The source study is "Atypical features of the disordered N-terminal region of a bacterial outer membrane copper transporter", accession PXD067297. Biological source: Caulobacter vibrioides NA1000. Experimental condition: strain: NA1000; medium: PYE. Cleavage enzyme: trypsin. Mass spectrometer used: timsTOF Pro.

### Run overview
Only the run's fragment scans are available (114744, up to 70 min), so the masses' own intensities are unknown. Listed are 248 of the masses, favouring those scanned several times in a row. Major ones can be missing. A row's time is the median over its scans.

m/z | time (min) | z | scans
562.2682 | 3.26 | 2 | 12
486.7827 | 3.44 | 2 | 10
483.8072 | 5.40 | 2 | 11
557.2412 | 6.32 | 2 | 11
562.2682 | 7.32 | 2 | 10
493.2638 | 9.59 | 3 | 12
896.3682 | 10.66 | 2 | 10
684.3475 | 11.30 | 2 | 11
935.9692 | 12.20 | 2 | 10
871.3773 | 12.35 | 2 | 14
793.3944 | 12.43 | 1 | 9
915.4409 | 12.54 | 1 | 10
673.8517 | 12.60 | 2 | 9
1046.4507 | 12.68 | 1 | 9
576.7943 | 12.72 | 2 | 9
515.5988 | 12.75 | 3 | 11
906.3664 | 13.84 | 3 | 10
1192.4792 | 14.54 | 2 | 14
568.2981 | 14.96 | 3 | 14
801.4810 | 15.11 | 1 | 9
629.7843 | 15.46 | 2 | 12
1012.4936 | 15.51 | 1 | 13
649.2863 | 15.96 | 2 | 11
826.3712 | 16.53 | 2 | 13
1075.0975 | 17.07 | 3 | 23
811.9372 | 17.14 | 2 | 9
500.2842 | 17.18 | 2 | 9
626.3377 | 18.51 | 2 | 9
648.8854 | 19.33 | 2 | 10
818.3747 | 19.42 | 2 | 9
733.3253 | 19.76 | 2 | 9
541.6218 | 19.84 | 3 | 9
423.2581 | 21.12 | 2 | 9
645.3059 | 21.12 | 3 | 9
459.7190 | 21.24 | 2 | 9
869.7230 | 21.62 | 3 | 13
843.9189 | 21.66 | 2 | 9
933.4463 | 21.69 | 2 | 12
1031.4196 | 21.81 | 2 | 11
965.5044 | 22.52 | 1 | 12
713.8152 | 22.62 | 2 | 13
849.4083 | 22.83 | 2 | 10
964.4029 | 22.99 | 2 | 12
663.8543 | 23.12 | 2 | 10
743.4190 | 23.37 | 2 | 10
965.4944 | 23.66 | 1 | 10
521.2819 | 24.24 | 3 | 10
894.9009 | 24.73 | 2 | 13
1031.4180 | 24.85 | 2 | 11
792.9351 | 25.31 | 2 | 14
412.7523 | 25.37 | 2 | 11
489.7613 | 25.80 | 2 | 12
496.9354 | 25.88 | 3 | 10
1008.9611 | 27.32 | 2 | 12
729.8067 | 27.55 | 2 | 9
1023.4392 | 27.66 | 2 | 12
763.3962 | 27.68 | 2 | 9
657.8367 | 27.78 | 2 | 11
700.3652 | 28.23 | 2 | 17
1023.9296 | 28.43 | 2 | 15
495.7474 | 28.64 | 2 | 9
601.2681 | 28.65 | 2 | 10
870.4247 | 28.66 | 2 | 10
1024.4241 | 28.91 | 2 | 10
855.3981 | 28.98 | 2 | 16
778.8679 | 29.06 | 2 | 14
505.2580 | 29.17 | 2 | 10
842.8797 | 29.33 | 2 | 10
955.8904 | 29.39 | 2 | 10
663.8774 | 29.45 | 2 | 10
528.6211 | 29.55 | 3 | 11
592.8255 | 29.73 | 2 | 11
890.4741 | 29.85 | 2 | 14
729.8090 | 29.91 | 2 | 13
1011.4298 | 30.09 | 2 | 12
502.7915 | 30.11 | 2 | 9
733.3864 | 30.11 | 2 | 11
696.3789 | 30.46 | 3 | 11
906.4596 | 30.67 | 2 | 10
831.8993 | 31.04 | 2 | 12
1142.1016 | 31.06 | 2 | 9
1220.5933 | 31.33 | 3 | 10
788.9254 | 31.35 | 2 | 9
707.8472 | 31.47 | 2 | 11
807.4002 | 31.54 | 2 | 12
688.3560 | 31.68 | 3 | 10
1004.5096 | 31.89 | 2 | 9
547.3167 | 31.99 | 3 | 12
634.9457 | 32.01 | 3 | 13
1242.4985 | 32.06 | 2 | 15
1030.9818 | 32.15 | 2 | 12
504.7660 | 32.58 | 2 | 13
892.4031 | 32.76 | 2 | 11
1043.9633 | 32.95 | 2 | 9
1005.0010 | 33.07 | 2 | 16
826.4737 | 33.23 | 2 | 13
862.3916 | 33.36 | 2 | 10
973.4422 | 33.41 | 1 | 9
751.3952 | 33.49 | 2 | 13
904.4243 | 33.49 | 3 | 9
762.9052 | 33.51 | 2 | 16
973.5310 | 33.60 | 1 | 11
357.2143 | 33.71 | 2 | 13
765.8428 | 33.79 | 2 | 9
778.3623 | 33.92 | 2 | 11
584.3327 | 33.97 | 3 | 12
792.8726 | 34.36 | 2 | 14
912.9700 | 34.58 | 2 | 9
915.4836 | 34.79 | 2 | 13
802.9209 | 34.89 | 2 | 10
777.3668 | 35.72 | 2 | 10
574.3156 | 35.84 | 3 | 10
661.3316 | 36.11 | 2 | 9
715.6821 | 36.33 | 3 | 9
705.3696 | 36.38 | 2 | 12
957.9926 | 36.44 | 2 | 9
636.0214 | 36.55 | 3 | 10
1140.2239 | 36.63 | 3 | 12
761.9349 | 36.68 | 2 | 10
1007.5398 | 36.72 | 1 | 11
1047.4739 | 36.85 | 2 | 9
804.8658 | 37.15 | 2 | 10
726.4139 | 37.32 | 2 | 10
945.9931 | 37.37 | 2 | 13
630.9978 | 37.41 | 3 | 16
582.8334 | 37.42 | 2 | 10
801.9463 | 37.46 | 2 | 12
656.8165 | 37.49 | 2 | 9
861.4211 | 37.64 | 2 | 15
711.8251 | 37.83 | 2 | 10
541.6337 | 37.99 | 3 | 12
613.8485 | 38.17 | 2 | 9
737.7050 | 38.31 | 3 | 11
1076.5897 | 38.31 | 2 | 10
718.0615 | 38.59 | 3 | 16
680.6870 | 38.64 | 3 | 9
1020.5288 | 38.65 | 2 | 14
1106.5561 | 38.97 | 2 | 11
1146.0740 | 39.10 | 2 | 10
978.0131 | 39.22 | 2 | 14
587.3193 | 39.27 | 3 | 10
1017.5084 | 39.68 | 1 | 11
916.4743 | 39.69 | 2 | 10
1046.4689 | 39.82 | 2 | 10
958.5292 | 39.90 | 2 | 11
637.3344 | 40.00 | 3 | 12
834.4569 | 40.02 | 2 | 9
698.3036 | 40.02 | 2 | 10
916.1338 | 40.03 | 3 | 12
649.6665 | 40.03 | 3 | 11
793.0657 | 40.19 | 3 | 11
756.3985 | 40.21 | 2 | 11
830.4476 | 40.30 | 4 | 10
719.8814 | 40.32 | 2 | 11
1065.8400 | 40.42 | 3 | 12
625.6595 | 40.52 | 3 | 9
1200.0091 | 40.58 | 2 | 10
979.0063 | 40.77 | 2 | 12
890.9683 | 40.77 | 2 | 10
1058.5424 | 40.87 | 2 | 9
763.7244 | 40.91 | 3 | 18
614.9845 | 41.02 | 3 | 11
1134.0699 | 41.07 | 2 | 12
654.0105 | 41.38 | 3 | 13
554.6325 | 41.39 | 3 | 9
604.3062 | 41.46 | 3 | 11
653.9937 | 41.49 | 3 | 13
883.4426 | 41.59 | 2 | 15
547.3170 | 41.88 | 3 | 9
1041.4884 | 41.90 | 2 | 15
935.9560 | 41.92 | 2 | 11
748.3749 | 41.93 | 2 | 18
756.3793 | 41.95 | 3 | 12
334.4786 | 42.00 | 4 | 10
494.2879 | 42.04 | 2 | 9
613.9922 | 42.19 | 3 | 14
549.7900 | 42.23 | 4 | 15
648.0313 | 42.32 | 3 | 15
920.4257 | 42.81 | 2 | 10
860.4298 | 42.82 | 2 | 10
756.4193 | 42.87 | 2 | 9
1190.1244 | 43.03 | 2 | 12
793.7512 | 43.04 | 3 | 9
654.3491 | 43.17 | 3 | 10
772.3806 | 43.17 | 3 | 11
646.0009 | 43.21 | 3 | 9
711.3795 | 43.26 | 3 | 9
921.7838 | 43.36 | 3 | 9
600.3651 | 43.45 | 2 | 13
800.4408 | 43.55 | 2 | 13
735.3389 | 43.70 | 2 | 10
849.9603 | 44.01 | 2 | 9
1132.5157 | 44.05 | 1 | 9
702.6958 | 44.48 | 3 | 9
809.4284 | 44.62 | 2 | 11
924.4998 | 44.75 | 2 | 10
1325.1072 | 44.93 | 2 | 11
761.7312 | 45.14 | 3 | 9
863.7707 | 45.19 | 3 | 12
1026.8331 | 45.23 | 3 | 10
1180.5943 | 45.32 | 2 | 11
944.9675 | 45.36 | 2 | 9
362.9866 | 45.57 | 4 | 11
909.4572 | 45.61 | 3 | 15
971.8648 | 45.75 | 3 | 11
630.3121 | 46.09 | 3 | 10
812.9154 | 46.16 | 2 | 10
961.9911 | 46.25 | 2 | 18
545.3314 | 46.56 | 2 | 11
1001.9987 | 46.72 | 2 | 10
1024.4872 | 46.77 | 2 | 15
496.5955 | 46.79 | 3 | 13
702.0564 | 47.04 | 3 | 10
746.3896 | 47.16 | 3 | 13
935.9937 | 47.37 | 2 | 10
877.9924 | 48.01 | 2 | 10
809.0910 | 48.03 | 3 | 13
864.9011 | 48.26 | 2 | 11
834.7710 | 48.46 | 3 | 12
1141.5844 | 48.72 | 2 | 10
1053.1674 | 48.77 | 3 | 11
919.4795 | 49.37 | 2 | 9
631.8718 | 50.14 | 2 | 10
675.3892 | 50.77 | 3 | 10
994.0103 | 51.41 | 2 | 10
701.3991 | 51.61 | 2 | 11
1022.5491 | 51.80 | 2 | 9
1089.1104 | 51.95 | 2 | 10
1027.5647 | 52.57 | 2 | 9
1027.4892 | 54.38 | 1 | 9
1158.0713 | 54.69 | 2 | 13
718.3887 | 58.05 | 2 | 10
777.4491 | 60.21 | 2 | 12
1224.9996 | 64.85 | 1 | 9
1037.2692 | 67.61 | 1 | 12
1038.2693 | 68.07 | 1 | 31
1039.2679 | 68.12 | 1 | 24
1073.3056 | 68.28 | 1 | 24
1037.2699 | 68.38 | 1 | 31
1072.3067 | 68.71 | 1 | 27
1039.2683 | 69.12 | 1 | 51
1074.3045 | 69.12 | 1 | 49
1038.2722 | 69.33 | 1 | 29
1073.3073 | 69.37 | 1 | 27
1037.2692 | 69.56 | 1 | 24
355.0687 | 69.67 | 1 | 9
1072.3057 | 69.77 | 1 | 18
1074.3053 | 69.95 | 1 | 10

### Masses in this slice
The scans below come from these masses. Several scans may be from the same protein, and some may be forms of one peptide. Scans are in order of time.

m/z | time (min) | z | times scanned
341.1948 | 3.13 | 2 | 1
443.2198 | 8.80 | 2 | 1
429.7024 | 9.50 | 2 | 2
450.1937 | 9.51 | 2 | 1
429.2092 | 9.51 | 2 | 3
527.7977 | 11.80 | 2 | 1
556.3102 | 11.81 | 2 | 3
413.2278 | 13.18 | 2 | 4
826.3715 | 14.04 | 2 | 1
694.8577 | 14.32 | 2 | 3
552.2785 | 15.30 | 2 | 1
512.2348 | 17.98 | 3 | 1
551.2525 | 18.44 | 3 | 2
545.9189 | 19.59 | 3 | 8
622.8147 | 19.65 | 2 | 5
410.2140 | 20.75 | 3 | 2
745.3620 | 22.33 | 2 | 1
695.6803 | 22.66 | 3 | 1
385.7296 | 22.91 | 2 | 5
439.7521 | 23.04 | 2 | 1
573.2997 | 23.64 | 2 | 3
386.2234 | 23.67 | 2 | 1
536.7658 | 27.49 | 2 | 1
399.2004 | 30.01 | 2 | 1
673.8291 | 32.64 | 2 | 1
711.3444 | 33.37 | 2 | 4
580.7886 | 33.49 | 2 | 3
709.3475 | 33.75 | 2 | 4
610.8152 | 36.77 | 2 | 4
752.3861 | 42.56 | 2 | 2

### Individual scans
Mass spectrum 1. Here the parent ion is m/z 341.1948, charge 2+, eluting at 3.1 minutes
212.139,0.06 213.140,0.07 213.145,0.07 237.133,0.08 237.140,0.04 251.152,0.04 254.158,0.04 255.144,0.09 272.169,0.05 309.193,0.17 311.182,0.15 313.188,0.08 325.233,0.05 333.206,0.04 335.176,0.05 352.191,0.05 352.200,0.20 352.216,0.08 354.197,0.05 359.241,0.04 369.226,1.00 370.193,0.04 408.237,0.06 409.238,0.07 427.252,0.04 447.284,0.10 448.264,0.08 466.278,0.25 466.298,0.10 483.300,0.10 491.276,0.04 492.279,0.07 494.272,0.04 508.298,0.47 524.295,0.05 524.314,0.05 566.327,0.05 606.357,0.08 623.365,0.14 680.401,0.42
Fragment annotation: none
Rank 1: not identified

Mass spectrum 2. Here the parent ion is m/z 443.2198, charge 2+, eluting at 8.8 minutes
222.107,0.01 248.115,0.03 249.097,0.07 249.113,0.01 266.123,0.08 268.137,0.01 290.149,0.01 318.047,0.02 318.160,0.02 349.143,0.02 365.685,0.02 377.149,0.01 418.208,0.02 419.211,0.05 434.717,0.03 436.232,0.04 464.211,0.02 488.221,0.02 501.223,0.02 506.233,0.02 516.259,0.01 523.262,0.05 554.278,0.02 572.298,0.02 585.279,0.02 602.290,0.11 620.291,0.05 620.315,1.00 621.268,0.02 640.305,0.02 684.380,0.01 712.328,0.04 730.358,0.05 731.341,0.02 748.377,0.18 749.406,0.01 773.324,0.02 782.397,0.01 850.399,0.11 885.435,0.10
Fragment annotation: 248.115 is b2-H2O; 249.097 is b2-NH3; 266.123 is b2; 365.685 is y7-H2O²⁺; 419.211 is y4-NH3; 436.232 is y4; 506.233 is y5-NH3; 523.262 is y5; 620.315 is y6; 730.358 is y7-H2O; 731.341 is y7-NH3; 748.377 is y7; 885.435 is precursor
Rank 1: HQPSGGFR
Confidence: very high
Competing matches: none

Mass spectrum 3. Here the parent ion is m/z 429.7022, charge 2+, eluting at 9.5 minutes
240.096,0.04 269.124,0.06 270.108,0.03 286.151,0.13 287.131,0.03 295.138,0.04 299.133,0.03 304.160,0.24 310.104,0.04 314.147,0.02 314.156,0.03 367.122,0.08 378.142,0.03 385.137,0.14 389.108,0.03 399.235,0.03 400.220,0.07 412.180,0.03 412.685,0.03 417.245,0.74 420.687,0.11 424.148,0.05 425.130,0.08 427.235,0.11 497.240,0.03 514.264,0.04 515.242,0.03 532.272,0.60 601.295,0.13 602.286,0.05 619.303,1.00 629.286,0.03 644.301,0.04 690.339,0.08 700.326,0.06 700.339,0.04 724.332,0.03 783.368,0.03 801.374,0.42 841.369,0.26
Fragment annotation: 240.096 is b3; 270.108 is int. Q[Ammonia-loss]AS; 286.151 is y2-H2O; 287.131 is y2-NH3; 304.160 is y2; 310.104 is b4-NH3; 385.137 is int. Q[Ammonia-loss]ASD; 399.235 is y3-H2O; 400.220 is y3-NH3; 417.245 is y3; 424.148 is b5-H2O; 425.130 is b5-NH3; 514.264 is y4-H2O; 515.242 is y4-NH3; 532.272 is y4; 601.295 is y5-H2O; 619.303 is y5; 690.339 is y6; 783.368 is y7-H2O; 801.374 is y7
Rank 1: GQ[Ammonia-loss]ASDIER
Confidence: moderate
Competing matches: none

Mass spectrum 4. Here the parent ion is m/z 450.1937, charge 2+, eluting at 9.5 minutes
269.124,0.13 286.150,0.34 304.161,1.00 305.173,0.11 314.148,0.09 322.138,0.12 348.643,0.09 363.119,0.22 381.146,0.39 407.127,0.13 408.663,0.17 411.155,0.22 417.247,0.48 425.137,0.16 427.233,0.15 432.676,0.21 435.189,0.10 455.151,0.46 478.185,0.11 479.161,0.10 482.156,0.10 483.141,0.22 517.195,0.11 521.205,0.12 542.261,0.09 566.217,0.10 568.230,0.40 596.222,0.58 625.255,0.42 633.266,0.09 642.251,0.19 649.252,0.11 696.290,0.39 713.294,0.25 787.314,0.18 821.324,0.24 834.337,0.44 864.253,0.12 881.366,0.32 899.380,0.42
Fragment annotation: none
Rank 1: none found

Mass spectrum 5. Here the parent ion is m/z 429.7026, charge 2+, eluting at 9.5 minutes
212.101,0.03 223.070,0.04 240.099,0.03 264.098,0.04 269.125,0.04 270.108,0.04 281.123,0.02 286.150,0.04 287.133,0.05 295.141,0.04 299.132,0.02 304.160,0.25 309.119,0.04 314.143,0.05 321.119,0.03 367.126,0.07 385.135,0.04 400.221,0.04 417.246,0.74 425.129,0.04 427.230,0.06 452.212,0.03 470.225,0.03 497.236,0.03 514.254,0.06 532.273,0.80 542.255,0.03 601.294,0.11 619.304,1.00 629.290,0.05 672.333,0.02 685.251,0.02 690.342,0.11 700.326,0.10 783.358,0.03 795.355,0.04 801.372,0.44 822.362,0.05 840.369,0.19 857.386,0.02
Fragment annotation: 212.101 is a3; 223.070 is b3-NH3; 240.099 is b3; 270.108 is int. Q[Ammonia-loss]AS; 286.150 is y2-H2O; 287.133 is y2-NH3; 304.160 is y2; 309.119 is b4-H2O; 385.135 is int. Q[Ammonia-loss]ASD; 400.221 is y3-NH3; 417.246 is y3; 425.129 is b5-NH3; 532.273 is y4; 601.294 is y5-H2O; 619.304 is y5; 672.333 is y6-H2O; 690.342 is y6; 783.358 is y7-H2O; 801.372 is y7
Rank 1: GQ[Ammonia-loss]ASDIER
Confidence: moderate
Competing matches: none

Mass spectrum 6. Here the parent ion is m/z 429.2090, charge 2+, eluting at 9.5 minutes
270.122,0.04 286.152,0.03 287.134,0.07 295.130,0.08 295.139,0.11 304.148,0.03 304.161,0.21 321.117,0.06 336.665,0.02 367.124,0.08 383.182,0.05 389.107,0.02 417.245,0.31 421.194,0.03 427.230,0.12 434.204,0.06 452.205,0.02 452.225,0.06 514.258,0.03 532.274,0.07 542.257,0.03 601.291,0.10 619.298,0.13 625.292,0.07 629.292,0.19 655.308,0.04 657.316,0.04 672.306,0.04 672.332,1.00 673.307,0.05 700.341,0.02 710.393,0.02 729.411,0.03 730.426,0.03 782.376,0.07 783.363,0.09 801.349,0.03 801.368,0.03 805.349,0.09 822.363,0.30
Fragment annotation: 286.152 is y2-H2O; 287.134 is y2-NH3; 304.161 is y2; 336.665 is y6²⁺; 417.245 is y3; 514.258 is y4-H2O; 532.274 is y4; 601.291 is y5; 655.308 is y6-NH3; 672.332 is y6; 782.376 is y7-H2O; 783.363 is y7-NH3
Rank 1: GQAS[Dehydrated]DIER
Confidence: moderate
Competing matches: GQASD[Dehydrated]IER, very low

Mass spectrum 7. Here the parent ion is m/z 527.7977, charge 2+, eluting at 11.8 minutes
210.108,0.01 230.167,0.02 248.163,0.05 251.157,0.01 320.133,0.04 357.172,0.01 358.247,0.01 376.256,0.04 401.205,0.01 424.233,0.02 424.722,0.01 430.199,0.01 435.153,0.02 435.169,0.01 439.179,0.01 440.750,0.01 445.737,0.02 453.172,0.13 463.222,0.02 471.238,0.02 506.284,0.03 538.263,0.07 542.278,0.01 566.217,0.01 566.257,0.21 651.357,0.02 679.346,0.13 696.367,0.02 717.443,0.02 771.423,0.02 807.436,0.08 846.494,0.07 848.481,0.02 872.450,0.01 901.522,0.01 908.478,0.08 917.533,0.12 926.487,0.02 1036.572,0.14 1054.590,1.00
Fragment annotation: 248.163 is y2; 320.133 is b3-H2O; 358.247 is y3-H2O; 376.256 is y3; 435.169 is b4-H2O; 445.737 is b8-H2O²⁺; 453.172 is b4; 538.263 is a5; 566.257 is b5; 679.346 is b6; 717.443 is y6; 807.436 is b7; 846.494 is y7; 908.478 is b8; 917.533 is y8; 1054.590 is precursor
Rank 1: HAEDIIKTK
Confidence: very high
Competing matches: none

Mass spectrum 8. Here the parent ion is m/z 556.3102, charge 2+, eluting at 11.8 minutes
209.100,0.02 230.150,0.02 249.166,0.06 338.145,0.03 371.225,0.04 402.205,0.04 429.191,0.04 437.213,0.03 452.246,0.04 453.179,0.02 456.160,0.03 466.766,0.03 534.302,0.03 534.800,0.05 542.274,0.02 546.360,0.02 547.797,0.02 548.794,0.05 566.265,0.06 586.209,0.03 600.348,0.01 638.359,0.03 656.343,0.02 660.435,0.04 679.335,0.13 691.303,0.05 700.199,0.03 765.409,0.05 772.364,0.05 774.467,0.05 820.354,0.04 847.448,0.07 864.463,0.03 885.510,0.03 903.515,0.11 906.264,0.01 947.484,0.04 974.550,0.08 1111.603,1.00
Compared with scan 7, the neutral mass is about 57.03 Da heavier. The peaks in common include scan 7's b4, b5 and b6. Moved by the same mass: that scan's b7 to 864.463, y6 to 774.467, y7 to 903.515, y8 to 974.550.
Fragment annotation: 209.100 is b2; 230.150 is y2-H2O; 338.145 is b3; 453.179 is b4; 546.360 is y4; 547.797 is precursor-NH3²⁺; 566.265 is b5; 679.335 is b6; 774.467 is y6; 864.463 is b7; 885.510 is y7-H2O; 903.515 is y7; 947.484 is b8-H2O; 974.550 is y8; 1111.603 is precursor
Rank 1: HAEDIIK[Carbamidomethyl]TK
Confidence: high
Competing matches: none

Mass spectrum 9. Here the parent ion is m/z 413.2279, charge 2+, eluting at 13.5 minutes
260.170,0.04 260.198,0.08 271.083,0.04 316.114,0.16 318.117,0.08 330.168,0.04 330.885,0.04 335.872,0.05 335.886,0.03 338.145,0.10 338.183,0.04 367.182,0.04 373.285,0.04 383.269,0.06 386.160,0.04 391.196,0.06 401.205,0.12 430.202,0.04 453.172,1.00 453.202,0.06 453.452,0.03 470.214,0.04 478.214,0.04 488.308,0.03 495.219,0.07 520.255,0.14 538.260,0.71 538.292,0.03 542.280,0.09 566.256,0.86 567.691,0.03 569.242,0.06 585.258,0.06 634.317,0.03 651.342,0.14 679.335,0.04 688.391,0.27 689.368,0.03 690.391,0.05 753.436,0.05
Compared with scan 7, the neutral mass is about 229.14 Da lighter. Recurring here: that scan's b4, b5 and b6. Moved by the same mass: that scan's y6 to 488.308 (y4 here), y8 to 688.391 (y6 here).
Fragment annotation: 260.198 is y2; 316.114 is int. AED; 338.145 is b3; 373.285 is y3; 453.172 is b4; 488.308 is y4; 538.260 is a5; 566.256 is b5; 651.342 is a6; 679.335 is b6; 688.391 is y6
Rank 1: HAEDIIK
Confidence: very high
Competing matches: none

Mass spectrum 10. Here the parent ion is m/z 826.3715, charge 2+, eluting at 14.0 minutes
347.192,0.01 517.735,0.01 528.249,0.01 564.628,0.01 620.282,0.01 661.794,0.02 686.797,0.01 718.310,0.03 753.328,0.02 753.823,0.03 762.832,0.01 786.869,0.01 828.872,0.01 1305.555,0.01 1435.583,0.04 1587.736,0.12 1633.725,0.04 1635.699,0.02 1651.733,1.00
Fragment annotation: 347.192 is y3; 620.282 is y6; 661.794 is y11²⁺; 753.328 is b13²⁺; 753.823 is b13²⁺ 13C; 1305.555 is b11; 1651.733 is precursor
Rank 1: TLDRDHFM[Oxidation]SADEAK
Confidence: high
Competing matches: none

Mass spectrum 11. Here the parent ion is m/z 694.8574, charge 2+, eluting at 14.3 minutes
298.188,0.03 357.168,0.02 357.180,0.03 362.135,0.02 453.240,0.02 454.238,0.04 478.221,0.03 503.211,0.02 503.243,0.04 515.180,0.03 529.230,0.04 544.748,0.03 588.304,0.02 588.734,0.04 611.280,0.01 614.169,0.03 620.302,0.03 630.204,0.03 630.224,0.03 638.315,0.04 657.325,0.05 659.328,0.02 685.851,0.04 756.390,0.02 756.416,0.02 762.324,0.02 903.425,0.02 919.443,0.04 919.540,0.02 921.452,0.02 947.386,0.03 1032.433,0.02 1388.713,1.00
Fragment annotation: 357.180 is b3; 453.240 is b4-NH3; 529.230 is y4; 638.315 is y10²⁺; 657.325 is y5; 685.851 is precursor-H2O²⁺; 756.390 is y6; 919.443 is y7; 1388.713 is precursor
Rank 1: LNEIYVKHC[Carbamidomethyl]GR
Confidence: high
Competing matches: none

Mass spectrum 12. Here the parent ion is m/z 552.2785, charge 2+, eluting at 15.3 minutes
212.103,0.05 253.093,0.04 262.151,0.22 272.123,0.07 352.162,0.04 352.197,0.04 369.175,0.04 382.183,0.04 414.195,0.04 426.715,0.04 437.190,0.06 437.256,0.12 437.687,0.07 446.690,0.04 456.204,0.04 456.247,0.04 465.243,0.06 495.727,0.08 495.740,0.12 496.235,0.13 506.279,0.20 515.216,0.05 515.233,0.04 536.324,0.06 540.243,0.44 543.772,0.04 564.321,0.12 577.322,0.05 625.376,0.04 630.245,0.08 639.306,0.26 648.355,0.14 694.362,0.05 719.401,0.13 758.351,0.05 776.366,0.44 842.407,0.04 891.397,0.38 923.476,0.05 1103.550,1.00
Fragment annotation: 253.093 is int. DH; 262.151 is y2; 352.162 is int. VDH; 437.190 is y7-H2O²⁺; 437.687 is y7-NH3²⁺; 465.243 is b4; 495.740 is y8²⁺; 536.324 is a5; 540.243 is y4; 543.772 is precursor-NH3²⁺; 564.321 is b5; 639.306 is y5; 758.351 is y6-H2O; 776.366 is y6; 842.407 is b7; 891.397 is y7; 1103.550 is precursor
Rank 1: LVDHVYDSR
Confidence: very high
Competing matches: none

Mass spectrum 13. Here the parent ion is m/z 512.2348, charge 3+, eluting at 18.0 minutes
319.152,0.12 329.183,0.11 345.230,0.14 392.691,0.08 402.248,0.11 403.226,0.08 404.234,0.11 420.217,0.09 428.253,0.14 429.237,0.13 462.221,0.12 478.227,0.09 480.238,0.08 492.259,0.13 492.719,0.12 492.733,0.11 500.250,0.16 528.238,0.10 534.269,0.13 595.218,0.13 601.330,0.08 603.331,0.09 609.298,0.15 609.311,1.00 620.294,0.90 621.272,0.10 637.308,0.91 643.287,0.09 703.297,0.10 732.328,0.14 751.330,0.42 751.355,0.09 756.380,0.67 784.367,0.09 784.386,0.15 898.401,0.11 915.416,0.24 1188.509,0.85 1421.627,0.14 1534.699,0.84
Fragment annotation: 319.152 is b5²⁺; 329.183 is y3-H2O; 392.691 is b6²⁺; 462.221 is y4; 492.719 is b8-H2O²⁺; 500.250 is b4; 528.238 is b9-H2O²⁺; 609.311 is a5; 620.294 is y6; 637.308 is b5; 751.330 is y7; 756.380 is a6; 784.367 is b6; 898.401 is y8; 915.416 is b7; 1188.509 is b10; 1421.627 is y12; 1534.699 is precursor
Rank 1: LDRDHFMSADEAK
Confidence: very high
Competing matches: none

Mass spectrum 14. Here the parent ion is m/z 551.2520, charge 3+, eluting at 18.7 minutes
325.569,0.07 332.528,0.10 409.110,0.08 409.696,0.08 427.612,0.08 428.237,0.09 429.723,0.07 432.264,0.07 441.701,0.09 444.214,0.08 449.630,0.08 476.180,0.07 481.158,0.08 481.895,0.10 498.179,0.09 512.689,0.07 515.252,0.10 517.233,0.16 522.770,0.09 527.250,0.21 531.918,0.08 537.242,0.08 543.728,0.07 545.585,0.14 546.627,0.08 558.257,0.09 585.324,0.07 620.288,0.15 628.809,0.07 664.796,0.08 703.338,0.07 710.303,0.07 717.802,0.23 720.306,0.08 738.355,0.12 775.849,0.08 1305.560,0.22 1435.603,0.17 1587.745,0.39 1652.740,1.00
Fragment annotation: 444.214 is y4-H2O; 515.252 is y5-H2O; 620.288 is y6; 710.303 is y12-H2O²⁺; 717.802 is b12²⁺; 738.355 is b6; 775.849 is y13²⁺; 1305.560 is b11
Rank 1: TLDRDHFM[Oxidation]SADEAK
Confidence: high
Competing matches: none

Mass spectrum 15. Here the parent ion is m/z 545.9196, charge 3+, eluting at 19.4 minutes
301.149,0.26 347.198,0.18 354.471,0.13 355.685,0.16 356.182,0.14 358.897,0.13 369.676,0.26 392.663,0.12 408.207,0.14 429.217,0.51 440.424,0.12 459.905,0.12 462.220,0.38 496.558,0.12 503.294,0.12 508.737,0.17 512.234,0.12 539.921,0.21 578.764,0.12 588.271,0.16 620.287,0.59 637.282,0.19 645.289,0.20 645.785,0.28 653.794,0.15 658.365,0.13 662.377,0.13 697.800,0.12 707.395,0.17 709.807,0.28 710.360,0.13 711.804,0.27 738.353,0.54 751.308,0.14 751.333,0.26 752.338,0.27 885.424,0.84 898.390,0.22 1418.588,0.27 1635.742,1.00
Against scan 10, this peptide measures about 15.99 Da lighter. Shared peaks include scan 10's y3 and y6. Moved by the same mass, divided by the ion's charge: scan 10's y11²⁺ to 653.794.
Fragment annotation: 301.149 is b5²⁺; 347.198 is y3; 369.676 is b6²⁺; 462.220 is y4; 508.737 is b8²⁺; 512.234 is y13³⁺; 539.921 is precursor-H2O³⁺; 578.764 is b10-H2O²⁺; 620.287 is y6; 645.289 is b11²⁺; 645.785 is b11²⁺ 13C; 653.794 is y11²⁺; 709.807 is b12²⁺; 710.360 is a6; 738.353 is b6; 751.333 is y7; 885.424 is b7; 898.390 is y8; 1418.588 is b12; 1635.742 is precursor
Rank 1: TLDRDHFMSADEAK
Confidence: very high
Competing matches: none

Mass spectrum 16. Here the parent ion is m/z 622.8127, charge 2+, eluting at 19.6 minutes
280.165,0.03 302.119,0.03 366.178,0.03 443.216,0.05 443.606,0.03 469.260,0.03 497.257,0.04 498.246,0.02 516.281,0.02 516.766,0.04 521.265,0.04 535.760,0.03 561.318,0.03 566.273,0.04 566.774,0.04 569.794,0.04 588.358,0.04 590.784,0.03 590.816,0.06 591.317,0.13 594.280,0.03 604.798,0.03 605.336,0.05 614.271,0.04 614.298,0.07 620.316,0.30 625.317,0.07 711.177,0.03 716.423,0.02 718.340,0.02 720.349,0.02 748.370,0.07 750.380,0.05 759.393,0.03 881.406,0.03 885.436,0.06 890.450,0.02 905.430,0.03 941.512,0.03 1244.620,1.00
Relative to scan 2, the neutral mass is about 359.19 Da heavier. The peaks in common include that scan's y6 and y7. Moved by the same mass: scan 2's b2 to 625.317 (b5 here).
Fragment annotation: 366.178 is y7-NH3²⁺; 443.216 is y8²⁺; 469.260 is a4; 497.257 is b4; 535.760 is b10²⁺; 561.318 is b5-CH4SO; 566.273 is y10²⁺; 566.774 is y10²⁺ 13C; 590.816 is precursor-CH4SO²⁺; 614.298 is precursor-NH3²⁺; 620.316 is y6; 625.317 is b5; 748.370 is y7; 885.436 is y8; 905.430 is b9-H2O; 1244.620 is precursor
Rank 1: IM[Oxidation]VHQPSGGFR
Confidence: very high
Competing matches: none

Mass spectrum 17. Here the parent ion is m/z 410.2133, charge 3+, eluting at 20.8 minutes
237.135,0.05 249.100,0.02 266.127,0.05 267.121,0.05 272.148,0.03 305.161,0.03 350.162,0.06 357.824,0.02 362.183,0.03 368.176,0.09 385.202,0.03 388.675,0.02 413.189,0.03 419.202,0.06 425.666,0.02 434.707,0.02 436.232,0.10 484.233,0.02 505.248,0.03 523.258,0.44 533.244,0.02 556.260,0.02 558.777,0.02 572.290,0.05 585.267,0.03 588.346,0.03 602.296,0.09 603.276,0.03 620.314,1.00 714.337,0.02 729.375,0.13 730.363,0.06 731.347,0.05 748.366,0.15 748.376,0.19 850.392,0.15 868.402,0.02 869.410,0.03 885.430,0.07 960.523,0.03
Compared with scan 16, the neutral mass is about 15.99 Da lighter. The peaks in common include that scan's y6, y7 and y8.
Fragment annotation: 237.135 is int. VH; 305.161 is b5²⁺; 362.183 is y3-NH3; 368.176 is int. MVH; 419.202 is y4-NH3; 434.707 is y8-NH3²⁺; 436.232 is y4; 484.233 is y9-NH3²⁺; 505.248 is y5-H2O; 523.258 is y5; 602.296 is y6-H2O; 620.314 is y6; 730.363 is y7-H2O; 731.347 is y7-NH3; 748.376 is y7; 868.402 is y8-NH3; 885.430 is y8
Rank 1: IMVHQPSGGFR
Confidence: very high
Competing matches: none

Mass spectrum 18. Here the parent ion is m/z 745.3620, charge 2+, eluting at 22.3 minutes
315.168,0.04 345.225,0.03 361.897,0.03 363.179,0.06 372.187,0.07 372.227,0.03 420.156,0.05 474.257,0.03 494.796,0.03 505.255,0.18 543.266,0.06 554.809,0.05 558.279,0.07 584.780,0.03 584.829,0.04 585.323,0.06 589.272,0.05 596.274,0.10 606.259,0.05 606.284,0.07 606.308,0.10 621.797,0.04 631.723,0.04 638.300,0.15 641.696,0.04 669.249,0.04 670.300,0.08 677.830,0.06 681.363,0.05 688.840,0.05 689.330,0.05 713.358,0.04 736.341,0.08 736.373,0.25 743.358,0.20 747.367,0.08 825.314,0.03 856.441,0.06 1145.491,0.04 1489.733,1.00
Fragment annotation: 345.225 is y3; 363.179 is y6-H2O²⁺; 372.187 is y6²⁺; 420.156 is int. TC[Carbamidomethyl]TG; 505.255 is y4; 558.279 is y10²⁺; 589.272 is y5-NH3; 606.308 is y5; 638.300 is y11²⁺; 736.373 is precursor-H2O²⁺; 743.358 is y6; 747.367 is b7; 856.441 is y7; 1145.491 is b10
Rank 1: LTC[Carbamidomethyl]TGTLHTC[Carbamidomethyl]LGR
Confidence: very high
Competing matches: none

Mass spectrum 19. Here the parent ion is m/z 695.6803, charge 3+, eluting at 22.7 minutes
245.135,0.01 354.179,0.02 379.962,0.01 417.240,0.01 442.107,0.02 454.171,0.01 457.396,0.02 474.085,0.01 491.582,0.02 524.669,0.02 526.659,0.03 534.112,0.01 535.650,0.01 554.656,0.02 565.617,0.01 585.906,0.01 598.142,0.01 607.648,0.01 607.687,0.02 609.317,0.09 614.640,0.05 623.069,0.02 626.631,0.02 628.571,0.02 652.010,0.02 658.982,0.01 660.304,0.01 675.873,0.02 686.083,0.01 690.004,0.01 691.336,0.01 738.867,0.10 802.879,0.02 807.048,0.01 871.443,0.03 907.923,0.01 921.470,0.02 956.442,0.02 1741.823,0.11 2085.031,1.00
Fragment annotation: 245.135 is b2; 417.240 is y3; 609.317 is b5; 690.004 is precursor-NH3³⁺; 738.867 is y14²⁺; 802.879 is y15²⁺; 1741.823 is y16; 2085.031 is precursor
Rank 1: IMVHQPSGGFRGQASDIER
Confidence: high
Competing matches: none

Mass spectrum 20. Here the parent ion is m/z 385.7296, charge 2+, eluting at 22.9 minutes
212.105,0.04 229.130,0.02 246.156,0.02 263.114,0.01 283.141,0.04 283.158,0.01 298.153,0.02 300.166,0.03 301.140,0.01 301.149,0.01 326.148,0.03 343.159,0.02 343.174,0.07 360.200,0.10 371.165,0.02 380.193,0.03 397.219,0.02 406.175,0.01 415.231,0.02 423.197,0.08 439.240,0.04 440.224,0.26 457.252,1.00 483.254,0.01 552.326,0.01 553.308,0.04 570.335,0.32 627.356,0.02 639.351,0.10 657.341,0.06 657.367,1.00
Fragment annotation: 212.105 is int. PN; 229.130 is y4²⁺; 246.156 is y2; 283.141 is int. PNA; 343.174 is y3-NH3; 360.200 is y3; 439.240 is y4-H2O; 440.224 is y4-NH3; 457.252 is y4; 553.308 is y5-NH3; 570.335 is y5; 639.351 is y6-H2O; 657.367 is y6
Rank 1: ISLPNAR
Confidence: very high
Competing matches: none

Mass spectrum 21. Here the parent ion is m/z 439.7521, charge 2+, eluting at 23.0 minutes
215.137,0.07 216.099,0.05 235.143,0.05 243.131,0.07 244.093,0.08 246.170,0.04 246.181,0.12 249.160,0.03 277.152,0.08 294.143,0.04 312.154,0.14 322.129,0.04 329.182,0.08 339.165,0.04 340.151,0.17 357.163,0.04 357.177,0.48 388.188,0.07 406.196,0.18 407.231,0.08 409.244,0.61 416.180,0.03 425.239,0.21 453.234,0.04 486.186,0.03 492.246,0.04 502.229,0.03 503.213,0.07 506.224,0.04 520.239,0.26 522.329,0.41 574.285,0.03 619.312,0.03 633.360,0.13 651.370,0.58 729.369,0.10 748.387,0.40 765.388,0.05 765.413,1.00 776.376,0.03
Fragment annotation: 216.099 is int. NE-CO; 244.093 is int. NE; 246.181 is y2; 249.160 is int. IY-CO; 277.152 is int. IY; 329.182 is a3; 339.165 is b3-H2O; 340.151 is b3-NH3; 357.177 is b3; 388.188 is int. EIY-H2O; 406.196 is int. EIY; 409.244 is y3; 453.234 is b4-NH3; 520.239 is int. NEIY; 522.329 is y4; 633.360 is y5-H2O; 651.370 is y5; 748.387 is y6-NH3; 765.413 is y6
Rank 1: LNEIYVK
Confidence: very high
Competing matches: none

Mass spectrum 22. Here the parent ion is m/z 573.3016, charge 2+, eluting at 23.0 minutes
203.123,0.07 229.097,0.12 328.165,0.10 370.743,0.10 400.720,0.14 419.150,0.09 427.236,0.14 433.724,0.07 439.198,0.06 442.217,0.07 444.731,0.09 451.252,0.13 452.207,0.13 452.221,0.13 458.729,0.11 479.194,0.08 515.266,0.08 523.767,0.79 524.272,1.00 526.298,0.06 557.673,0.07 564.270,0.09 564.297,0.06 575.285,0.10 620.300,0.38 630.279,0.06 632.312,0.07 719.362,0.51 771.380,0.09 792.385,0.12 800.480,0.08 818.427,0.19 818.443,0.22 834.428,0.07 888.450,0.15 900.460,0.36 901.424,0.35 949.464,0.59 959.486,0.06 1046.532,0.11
Fragment annotation: 328.165 is b3; 400.720 is y7-H2O²⁺; 427.236 is b4; 523.767 is y9²⁺; 524.272 is y9²⁺ 13C; 526.298 is b5; 564.297 is precursor-H2O²⁺; 620.300 is y5; 719.362 is y6; 818.443 is y7; 949.464 is y8; 1046.532 is y9
Rank 1: VPMVVEQTSR
Confidence: very high
Competing matches: none

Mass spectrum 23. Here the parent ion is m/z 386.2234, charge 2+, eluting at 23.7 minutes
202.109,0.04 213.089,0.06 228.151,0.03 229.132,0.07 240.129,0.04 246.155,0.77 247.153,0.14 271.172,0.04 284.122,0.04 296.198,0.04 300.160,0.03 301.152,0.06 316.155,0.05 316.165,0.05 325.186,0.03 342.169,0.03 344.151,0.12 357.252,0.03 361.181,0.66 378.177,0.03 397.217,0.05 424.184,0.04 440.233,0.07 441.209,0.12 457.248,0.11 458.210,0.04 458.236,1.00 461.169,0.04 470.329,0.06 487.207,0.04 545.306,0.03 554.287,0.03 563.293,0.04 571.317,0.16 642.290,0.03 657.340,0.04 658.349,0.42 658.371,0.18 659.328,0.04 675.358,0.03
Compared with scan 20, this peptide measures about 0.99 Da heavier. Recurring here: scan 20's y2. Moved by the same mass: scan 20's y3 to 361.181, y4 to 458.236, y5 to 571.317, y6 to 658.349.
Fragment annotation: 246.155 is y2; 284.122 is int. PN[Deamidated]A; 296.198 is b3-H2O; 344.151 is y3-NH3; 361.181 is y3; 441.209 is y4-NH3; 458.236 is y4; 554.287 is y5-NH3; 571.317 is y5; 658.349 is y6
Rank 1: ISLPN[Deamidated]AR
Confidence: very high
Competing matches: none

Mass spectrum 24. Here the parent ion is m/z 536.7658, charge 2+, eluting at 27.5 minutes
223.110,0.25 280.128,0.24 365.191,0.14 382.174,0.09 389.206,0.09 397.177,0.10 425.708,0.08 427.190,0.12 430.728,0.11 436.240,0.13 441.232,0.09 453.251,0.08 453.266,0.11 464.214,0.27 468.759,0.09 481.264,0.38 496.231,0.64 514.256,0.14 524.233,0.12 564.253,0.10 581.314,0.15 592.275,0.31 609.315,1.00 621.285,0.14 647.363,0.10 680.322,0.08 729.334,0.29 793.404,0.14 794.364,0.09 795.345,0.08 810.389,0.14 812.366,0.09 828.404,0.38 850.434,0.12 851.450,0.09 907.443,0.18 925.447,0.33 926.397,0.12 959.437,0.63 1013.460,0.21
Relative to scan 17, this peptide measures about 156.10 Da lighter. Shifted by that mass: scan 17's y4 to 280.128 (y3 here), y6 to 464.214 (y5 here), y7 to 592.275 (y6 here), y8 to 729.334 (y7 here).
Fragment annotation: 223.110 is y2; 280.128 is y3; 365.191 is int. VHQ; 425.708 is b8²⁺; 453.266 is a4; 464.214 is y5; 481.264 is b4; 496.231 is int. MVHQ; 592.275 is y6; 609.315 is b5; 729.334 is y7; 793.404 is b7; 810.389 is y8-H2O; 828.404 is y8; 850.434 is b8; 907.443 is b9; 959.437 is y9
Rank 1: IMVHQPSGGF
Confidence: very high
Competing matches: none

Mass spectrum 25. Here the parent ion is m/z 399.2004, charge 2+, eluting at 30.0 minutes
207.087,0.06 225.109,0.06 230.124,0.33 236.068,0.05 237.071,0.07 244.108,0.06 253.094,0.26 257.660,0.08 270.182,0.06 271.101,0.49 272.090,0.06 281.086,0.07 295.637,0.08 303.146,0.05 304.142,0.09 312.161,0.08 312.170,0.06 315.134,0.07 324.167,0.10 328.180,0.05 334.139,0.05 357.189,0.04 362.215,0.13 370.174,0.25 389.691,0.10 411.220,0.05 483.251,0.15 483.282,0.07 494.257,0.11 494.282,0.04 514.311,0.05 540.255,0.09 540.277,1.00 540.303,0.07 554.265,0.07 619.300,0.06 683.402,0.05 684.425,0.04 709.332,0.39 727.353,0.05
Fragment annotation: 244.108 is int. WG; 253.094 is y2-H2O; 270.182 is int. GLV; 271.101 is y2; 357.189 is int. WGL; 370.174 is y3; 483.251 is y4; 540.277 is y5
Rank 1: AWGLVDH
Confidence: high
Competing matches: none

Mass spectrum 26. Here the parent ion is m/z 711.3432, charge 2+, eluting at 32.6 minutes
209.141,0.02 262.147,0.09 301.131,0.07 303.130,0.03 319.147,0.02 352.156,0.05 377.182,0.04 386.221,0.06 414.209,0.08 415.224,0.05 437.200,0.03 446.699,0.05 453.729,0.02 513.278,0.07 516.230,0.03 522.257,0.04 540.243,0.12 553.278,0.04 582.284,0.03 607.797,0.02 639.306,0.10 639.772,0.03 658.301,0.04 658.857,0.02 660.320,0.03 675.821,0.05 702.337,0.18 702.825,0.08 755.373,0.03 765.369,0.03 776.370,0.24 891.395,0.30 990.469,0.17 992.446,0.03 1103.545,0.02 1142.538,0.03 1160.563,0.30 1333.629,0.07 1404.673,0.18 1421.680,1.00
Against scan 12, this peptide measures about 318.13 Da heavier. Recurring here: that scan's y2, y4, y5, y6 and y7.
Fragment annotation: 262.147 is y2; 301.131 is b3-H2O; 377.182 is y3; 414.209 is b4-H2O; 437.200 is y7-H2O²⁺; 513.278 is b5-H2O; 540.243 is y4; 639.306 is y5; 675.821 is y11²⁺; 702.337 is precursor-H2O²⁺; 702.825 is precursor-NH3²⁺; 765.369 is b7-H2O; 776.370 is y6; 891.395 is y7; 990.469 is y8; 1103.545 is y9; 1142.538 is b10-H2O; 1160.563 is y10; 1333.629 is y11-NH3; 1421.680 is precursor
Rank 1: AW[Trp->Kynurenin]GLVDHVYDSR
Confidence: high
Competing matches: none

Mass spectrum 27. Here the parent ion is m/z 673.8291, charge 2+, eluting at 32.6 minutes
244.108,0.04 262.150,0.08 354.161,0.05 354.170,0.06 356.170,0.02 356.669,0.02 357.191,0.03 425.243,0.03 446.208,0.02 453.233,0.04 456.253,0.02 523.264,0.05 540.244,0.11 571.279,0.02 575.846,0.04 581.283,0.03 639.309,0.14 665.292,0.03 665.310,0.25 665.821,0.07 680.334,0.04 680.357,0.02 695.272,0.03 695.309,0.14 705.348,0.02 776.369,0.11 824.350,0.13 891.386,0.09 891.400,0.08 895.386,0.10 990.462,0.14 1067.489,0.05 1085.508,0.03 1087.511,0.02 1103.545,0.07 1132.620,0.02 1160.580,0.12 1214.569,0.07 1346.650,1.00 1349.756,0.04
Against scan 12, this peptide measures about 243.10 Da heavier. Shared peaks include that scan's y2, y4, y5, y6 and y7. Moved by the same mass: that scan's b7 to 1085.508 (b9 here).
Fragment annotation: 244.108 is b2; 262.150 is y2; 357.191 is b3; 446.208 is y7²⁺; 456.253 is b4; 540.244 is y4; 571.279 is b5; 639.309 is y5; 665.310 is precursor-NH3²⁺; 776.369 is y6; 891.400 is y7; 990.462 is y8; 1067.489 is b9-H2O; 1085.508 is b9; 1103.545 is y9; 1160.580 is y10; 1346.650 is precursor
Rank 1: WGLVDHVYDSR
Confidence: very high
Competing matches: none

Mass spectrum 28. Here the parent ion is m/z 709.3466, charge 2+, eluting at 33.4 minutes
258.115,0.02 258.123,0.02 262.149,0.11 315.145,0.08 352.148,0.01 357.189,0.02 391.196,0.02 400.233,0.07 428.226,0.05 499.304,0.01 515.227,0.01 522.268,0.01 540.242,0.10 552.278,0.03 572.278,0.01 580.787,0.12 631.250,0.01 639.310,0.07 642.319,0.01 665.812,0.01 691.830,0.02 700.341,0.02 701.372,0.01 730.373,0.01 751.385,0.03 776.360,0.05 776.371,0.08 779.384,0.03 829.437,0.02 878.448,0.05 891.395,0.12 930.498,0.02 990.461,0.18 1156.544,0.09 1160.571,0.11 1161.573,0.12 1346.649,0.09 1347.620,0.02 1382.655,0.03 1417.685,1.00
Compared with scan 26, this peptide measures about 3.99 Da lighter. Recurring here: that scan's y2, y4, y5, y6, y7, y8 and y10.
Fragment annotation: 258.123 is b2; 262.149 is y2; 315.145 is b3; 400.233 is a4; 428.226 is b4; 515.227 is int. DHVY; 540.242 is y4; 552.278 is y9²⁺; 572.278 is y10-NH3²⁺; 580.787 is y10²⁺; 639.310 is y5; 642.319 is b6; 700.341 is precursor-H2O²⁺; 751.385 is a7; 776.371 is y6; 779.384 is b7; 878.448 is b8; 891.395 is y7; 990.461 is y8; 1156.544 is b10; 1160.571 is y10; 1161.573 is y10 13C; 1346.649 is y11; 1417.685 is precursor
Rank 1: AWGLVDHVYDSR
Confidence: very high
Competing matches: none

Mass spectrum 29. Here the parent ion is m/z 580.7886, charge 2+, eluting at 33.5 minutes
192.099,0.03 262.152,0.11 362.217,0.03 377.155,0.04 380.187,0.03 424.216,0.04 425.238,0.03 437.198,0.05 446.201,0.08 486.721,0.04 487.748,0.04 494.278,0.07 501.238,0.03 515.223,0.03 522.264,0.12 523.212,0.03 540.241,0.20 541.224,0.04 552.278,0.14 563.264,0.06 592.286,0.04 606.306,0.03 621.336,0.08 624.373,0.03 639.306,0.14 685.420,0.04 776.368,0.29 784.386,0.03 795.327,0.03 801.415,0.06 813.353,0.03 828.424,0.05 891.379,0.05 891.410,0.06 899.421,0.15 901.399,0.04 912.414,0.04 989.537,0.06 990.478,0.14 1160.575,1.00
Compared with scan 12, this peptide measures about 57.02 Da heavier. Shared peaks include that scan's y2, y4, y5, y6 and y7. Moved by the same mass: scan 12's b4 to 522.264 (b5 here), b5 to 621.336 (b6 here), b7 to 899.421 (b8 here).
Fragment annotation: 262.152 is y2; 437.198 is y7-H2O²⁺; 446.201 is y7²⁺; 486.721 is y8-H2O²⁺; 515.223 is int. DHVY; 522.264 is b5; 523.212 is y4-NH3; 540.241 is y4; 552.278 is y9²⁺; 621.336 is b6; 639.306 is y5; 776.368 is y6; 784.386 is b7; 891.410 is y7; 899.421 is b8; 990.478 is y8; 1160.575 is precursor
Rank 1: GLVDHVYDSR
Confidence: very high
Competing matches: none

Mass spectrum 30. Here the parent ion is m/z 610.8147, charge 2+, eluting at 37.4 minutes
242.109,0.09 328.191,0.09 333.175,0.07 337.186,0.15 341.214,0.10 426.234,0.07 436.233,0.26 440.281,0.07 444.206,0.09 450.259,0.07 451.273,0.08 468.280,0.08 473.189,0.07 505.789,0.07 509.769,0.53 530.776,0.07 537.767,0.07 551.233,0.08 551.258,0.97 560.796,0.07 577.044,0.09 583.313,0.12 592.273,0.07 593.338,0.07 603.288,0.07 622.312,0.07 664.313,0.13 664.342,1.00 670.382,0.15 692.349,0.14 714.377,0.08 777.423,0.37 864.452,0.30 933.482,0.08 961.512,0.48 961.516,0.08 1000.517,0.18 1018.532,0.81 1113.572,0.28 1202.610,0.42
Fragment annotation: 242.109 is b3-H2O; 436.233 is y4; 444.206 is b5; 509.769 is y10²⁺; 551.258 is y5; 583.313 is int. PSLIDG; 664.342 is y6; 670.382 is b7; 777.423 is y7; 864.452 is y8; 961.512 is y9; 1000.517 is y10-H2O; 1018.532 is y10
Rank 1: TTGPSLIDGFGR
Confidence: very high
Competing matches: none

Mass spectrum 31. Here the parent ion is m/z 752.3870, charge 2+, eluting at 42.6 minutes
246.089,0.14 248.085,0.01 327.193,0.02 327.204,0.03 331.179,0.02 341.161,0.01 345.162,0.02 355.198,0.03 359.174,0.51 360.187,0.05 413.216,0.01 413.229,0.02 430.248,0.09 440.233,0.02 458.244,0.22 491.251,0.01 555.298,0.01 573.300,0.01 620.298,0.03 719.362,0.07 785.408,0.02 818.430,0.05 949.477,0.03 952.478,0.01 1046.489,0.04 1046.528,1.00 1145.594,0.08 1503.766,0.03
Compared with scan 22, the neutral mass is about 358.17 Da heavier. The peaks in common include that scan's y5, y6, y7, y8 and y9. Shifted by that mass: scan 22's b4 to 785.408 (b7 here).
Fragment annotation: 246.089 is b2; 327.204 is int. NLV; 331.179 is a3; 341.161 is b3-H2O; 359.174 is b3; 360.187 is y6²⁺; 430.248 is a4; 440.233 is b4-H2O; 458.244 is b4; 491.251 is y4; 555.298 is b5; 573.300 is y10²⁺; 620.298 is y5; 719.362 is y6; 785.408 is b7; 818.430 is y7; 949.477 is y8; 1046.528 is y9; 1145.594 is y10; 1503.766 is precursor
Rank 1: MNLVPMVVEQTSR
Confidence: very high
Competing matches: none

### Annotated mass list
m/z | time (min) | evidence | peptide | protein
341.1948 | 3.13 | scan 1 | no label | -
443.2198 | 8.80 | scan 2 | HQPSGGFR | clpP
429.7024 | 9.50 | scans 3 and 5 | GQ[Ammonia-loss]ASDIER (uncertain) | clpP, if the peptide is right
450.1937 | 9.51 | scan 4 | no label | -
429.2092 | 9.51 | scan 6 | GQAS[Dehydrated]DIER (uncertain) | clpP, if the peptide is right
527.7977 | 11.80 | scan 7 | HAEDIIKTK | clpP
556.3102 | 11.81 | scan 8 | HAEDIIK[Carbamidomethyl]TK | clpP
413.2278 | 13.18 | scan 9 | HAEDIIK | clpP
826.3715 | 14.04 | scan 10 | TLDRDHFM[Oxidation]SADEAK | clpP
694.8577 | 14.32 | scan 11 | LNEIYVKHC[Carbamidomethyl]GR | clpP
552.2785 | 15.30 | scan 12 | LVDHVYDSR | clpP
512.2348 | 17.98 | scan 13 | LDRDHFMSADEAK | clpP
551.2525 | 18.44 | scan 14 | TLDRDHFM[Oxidation]SADEAK | clpP
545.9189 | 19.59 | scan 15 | TLDRDHFMSADEAK | clpP
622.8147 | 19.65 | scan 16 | IM[Oxidation]VHQPSGGFR | clpP
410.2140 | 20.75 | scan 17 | IMVHQPSGGFR | clpP
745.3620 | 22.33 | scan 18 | LTC[Carbamidomethyl]TGTLHTC[Carbamidomethyl]LGR | moaA
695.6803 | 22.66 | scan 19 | IMVHQPSGGFRGQASDIER | clpP
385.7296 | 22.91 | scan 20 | ISLPNAR | clpP
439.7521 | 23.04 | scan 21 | LNEIYVK | clpP
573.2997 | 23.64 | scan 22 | VPMVVEQTSR | clpP
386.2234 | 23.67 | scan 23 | ISLPN[Deamidated]AR | clpP
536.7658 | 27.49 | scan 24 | IMVHQPSGGF | clpP
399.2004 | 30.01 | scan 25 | AWGLVDH | clpP
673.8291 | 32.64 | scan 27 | WGLVDHVYDSR | clpP
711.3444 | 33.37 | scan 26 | AW[Trp->Kynurenin]GLVDHVYDSR | clpP
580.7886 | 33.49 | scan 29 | GLVDHVYDSR | clpP
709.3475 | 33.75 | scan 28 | AWGLVDHVYDSR | clpP
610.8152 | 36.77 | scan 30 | TTGPSLIDGFGR | moaA
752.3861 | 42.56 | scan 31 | MNLVPMVVEQTSR | clpP

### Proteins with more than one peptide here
- Scans 2, 7, 8, 9, 10, 11, 12, 13, 14, 15, 16, 17, 19, 20, 21, 22, 23, 24, 25, 26, 27, 28, 29 and 31: 18 peptides of ATP-dependent Clp protease proteolytic subunit (clpP, B8GX16). These scans cover residues 9-21, 121-155, 158-168 and 176-201 of its 209 residues. Scans 3, 5 and 6 may belong here too.
- Scans 18 and 30: 2 peptides of GTP 3',8-cyclase (moaA, Q9AC48). These scans cover residues 18-29 and 283-295 of its 349 residues.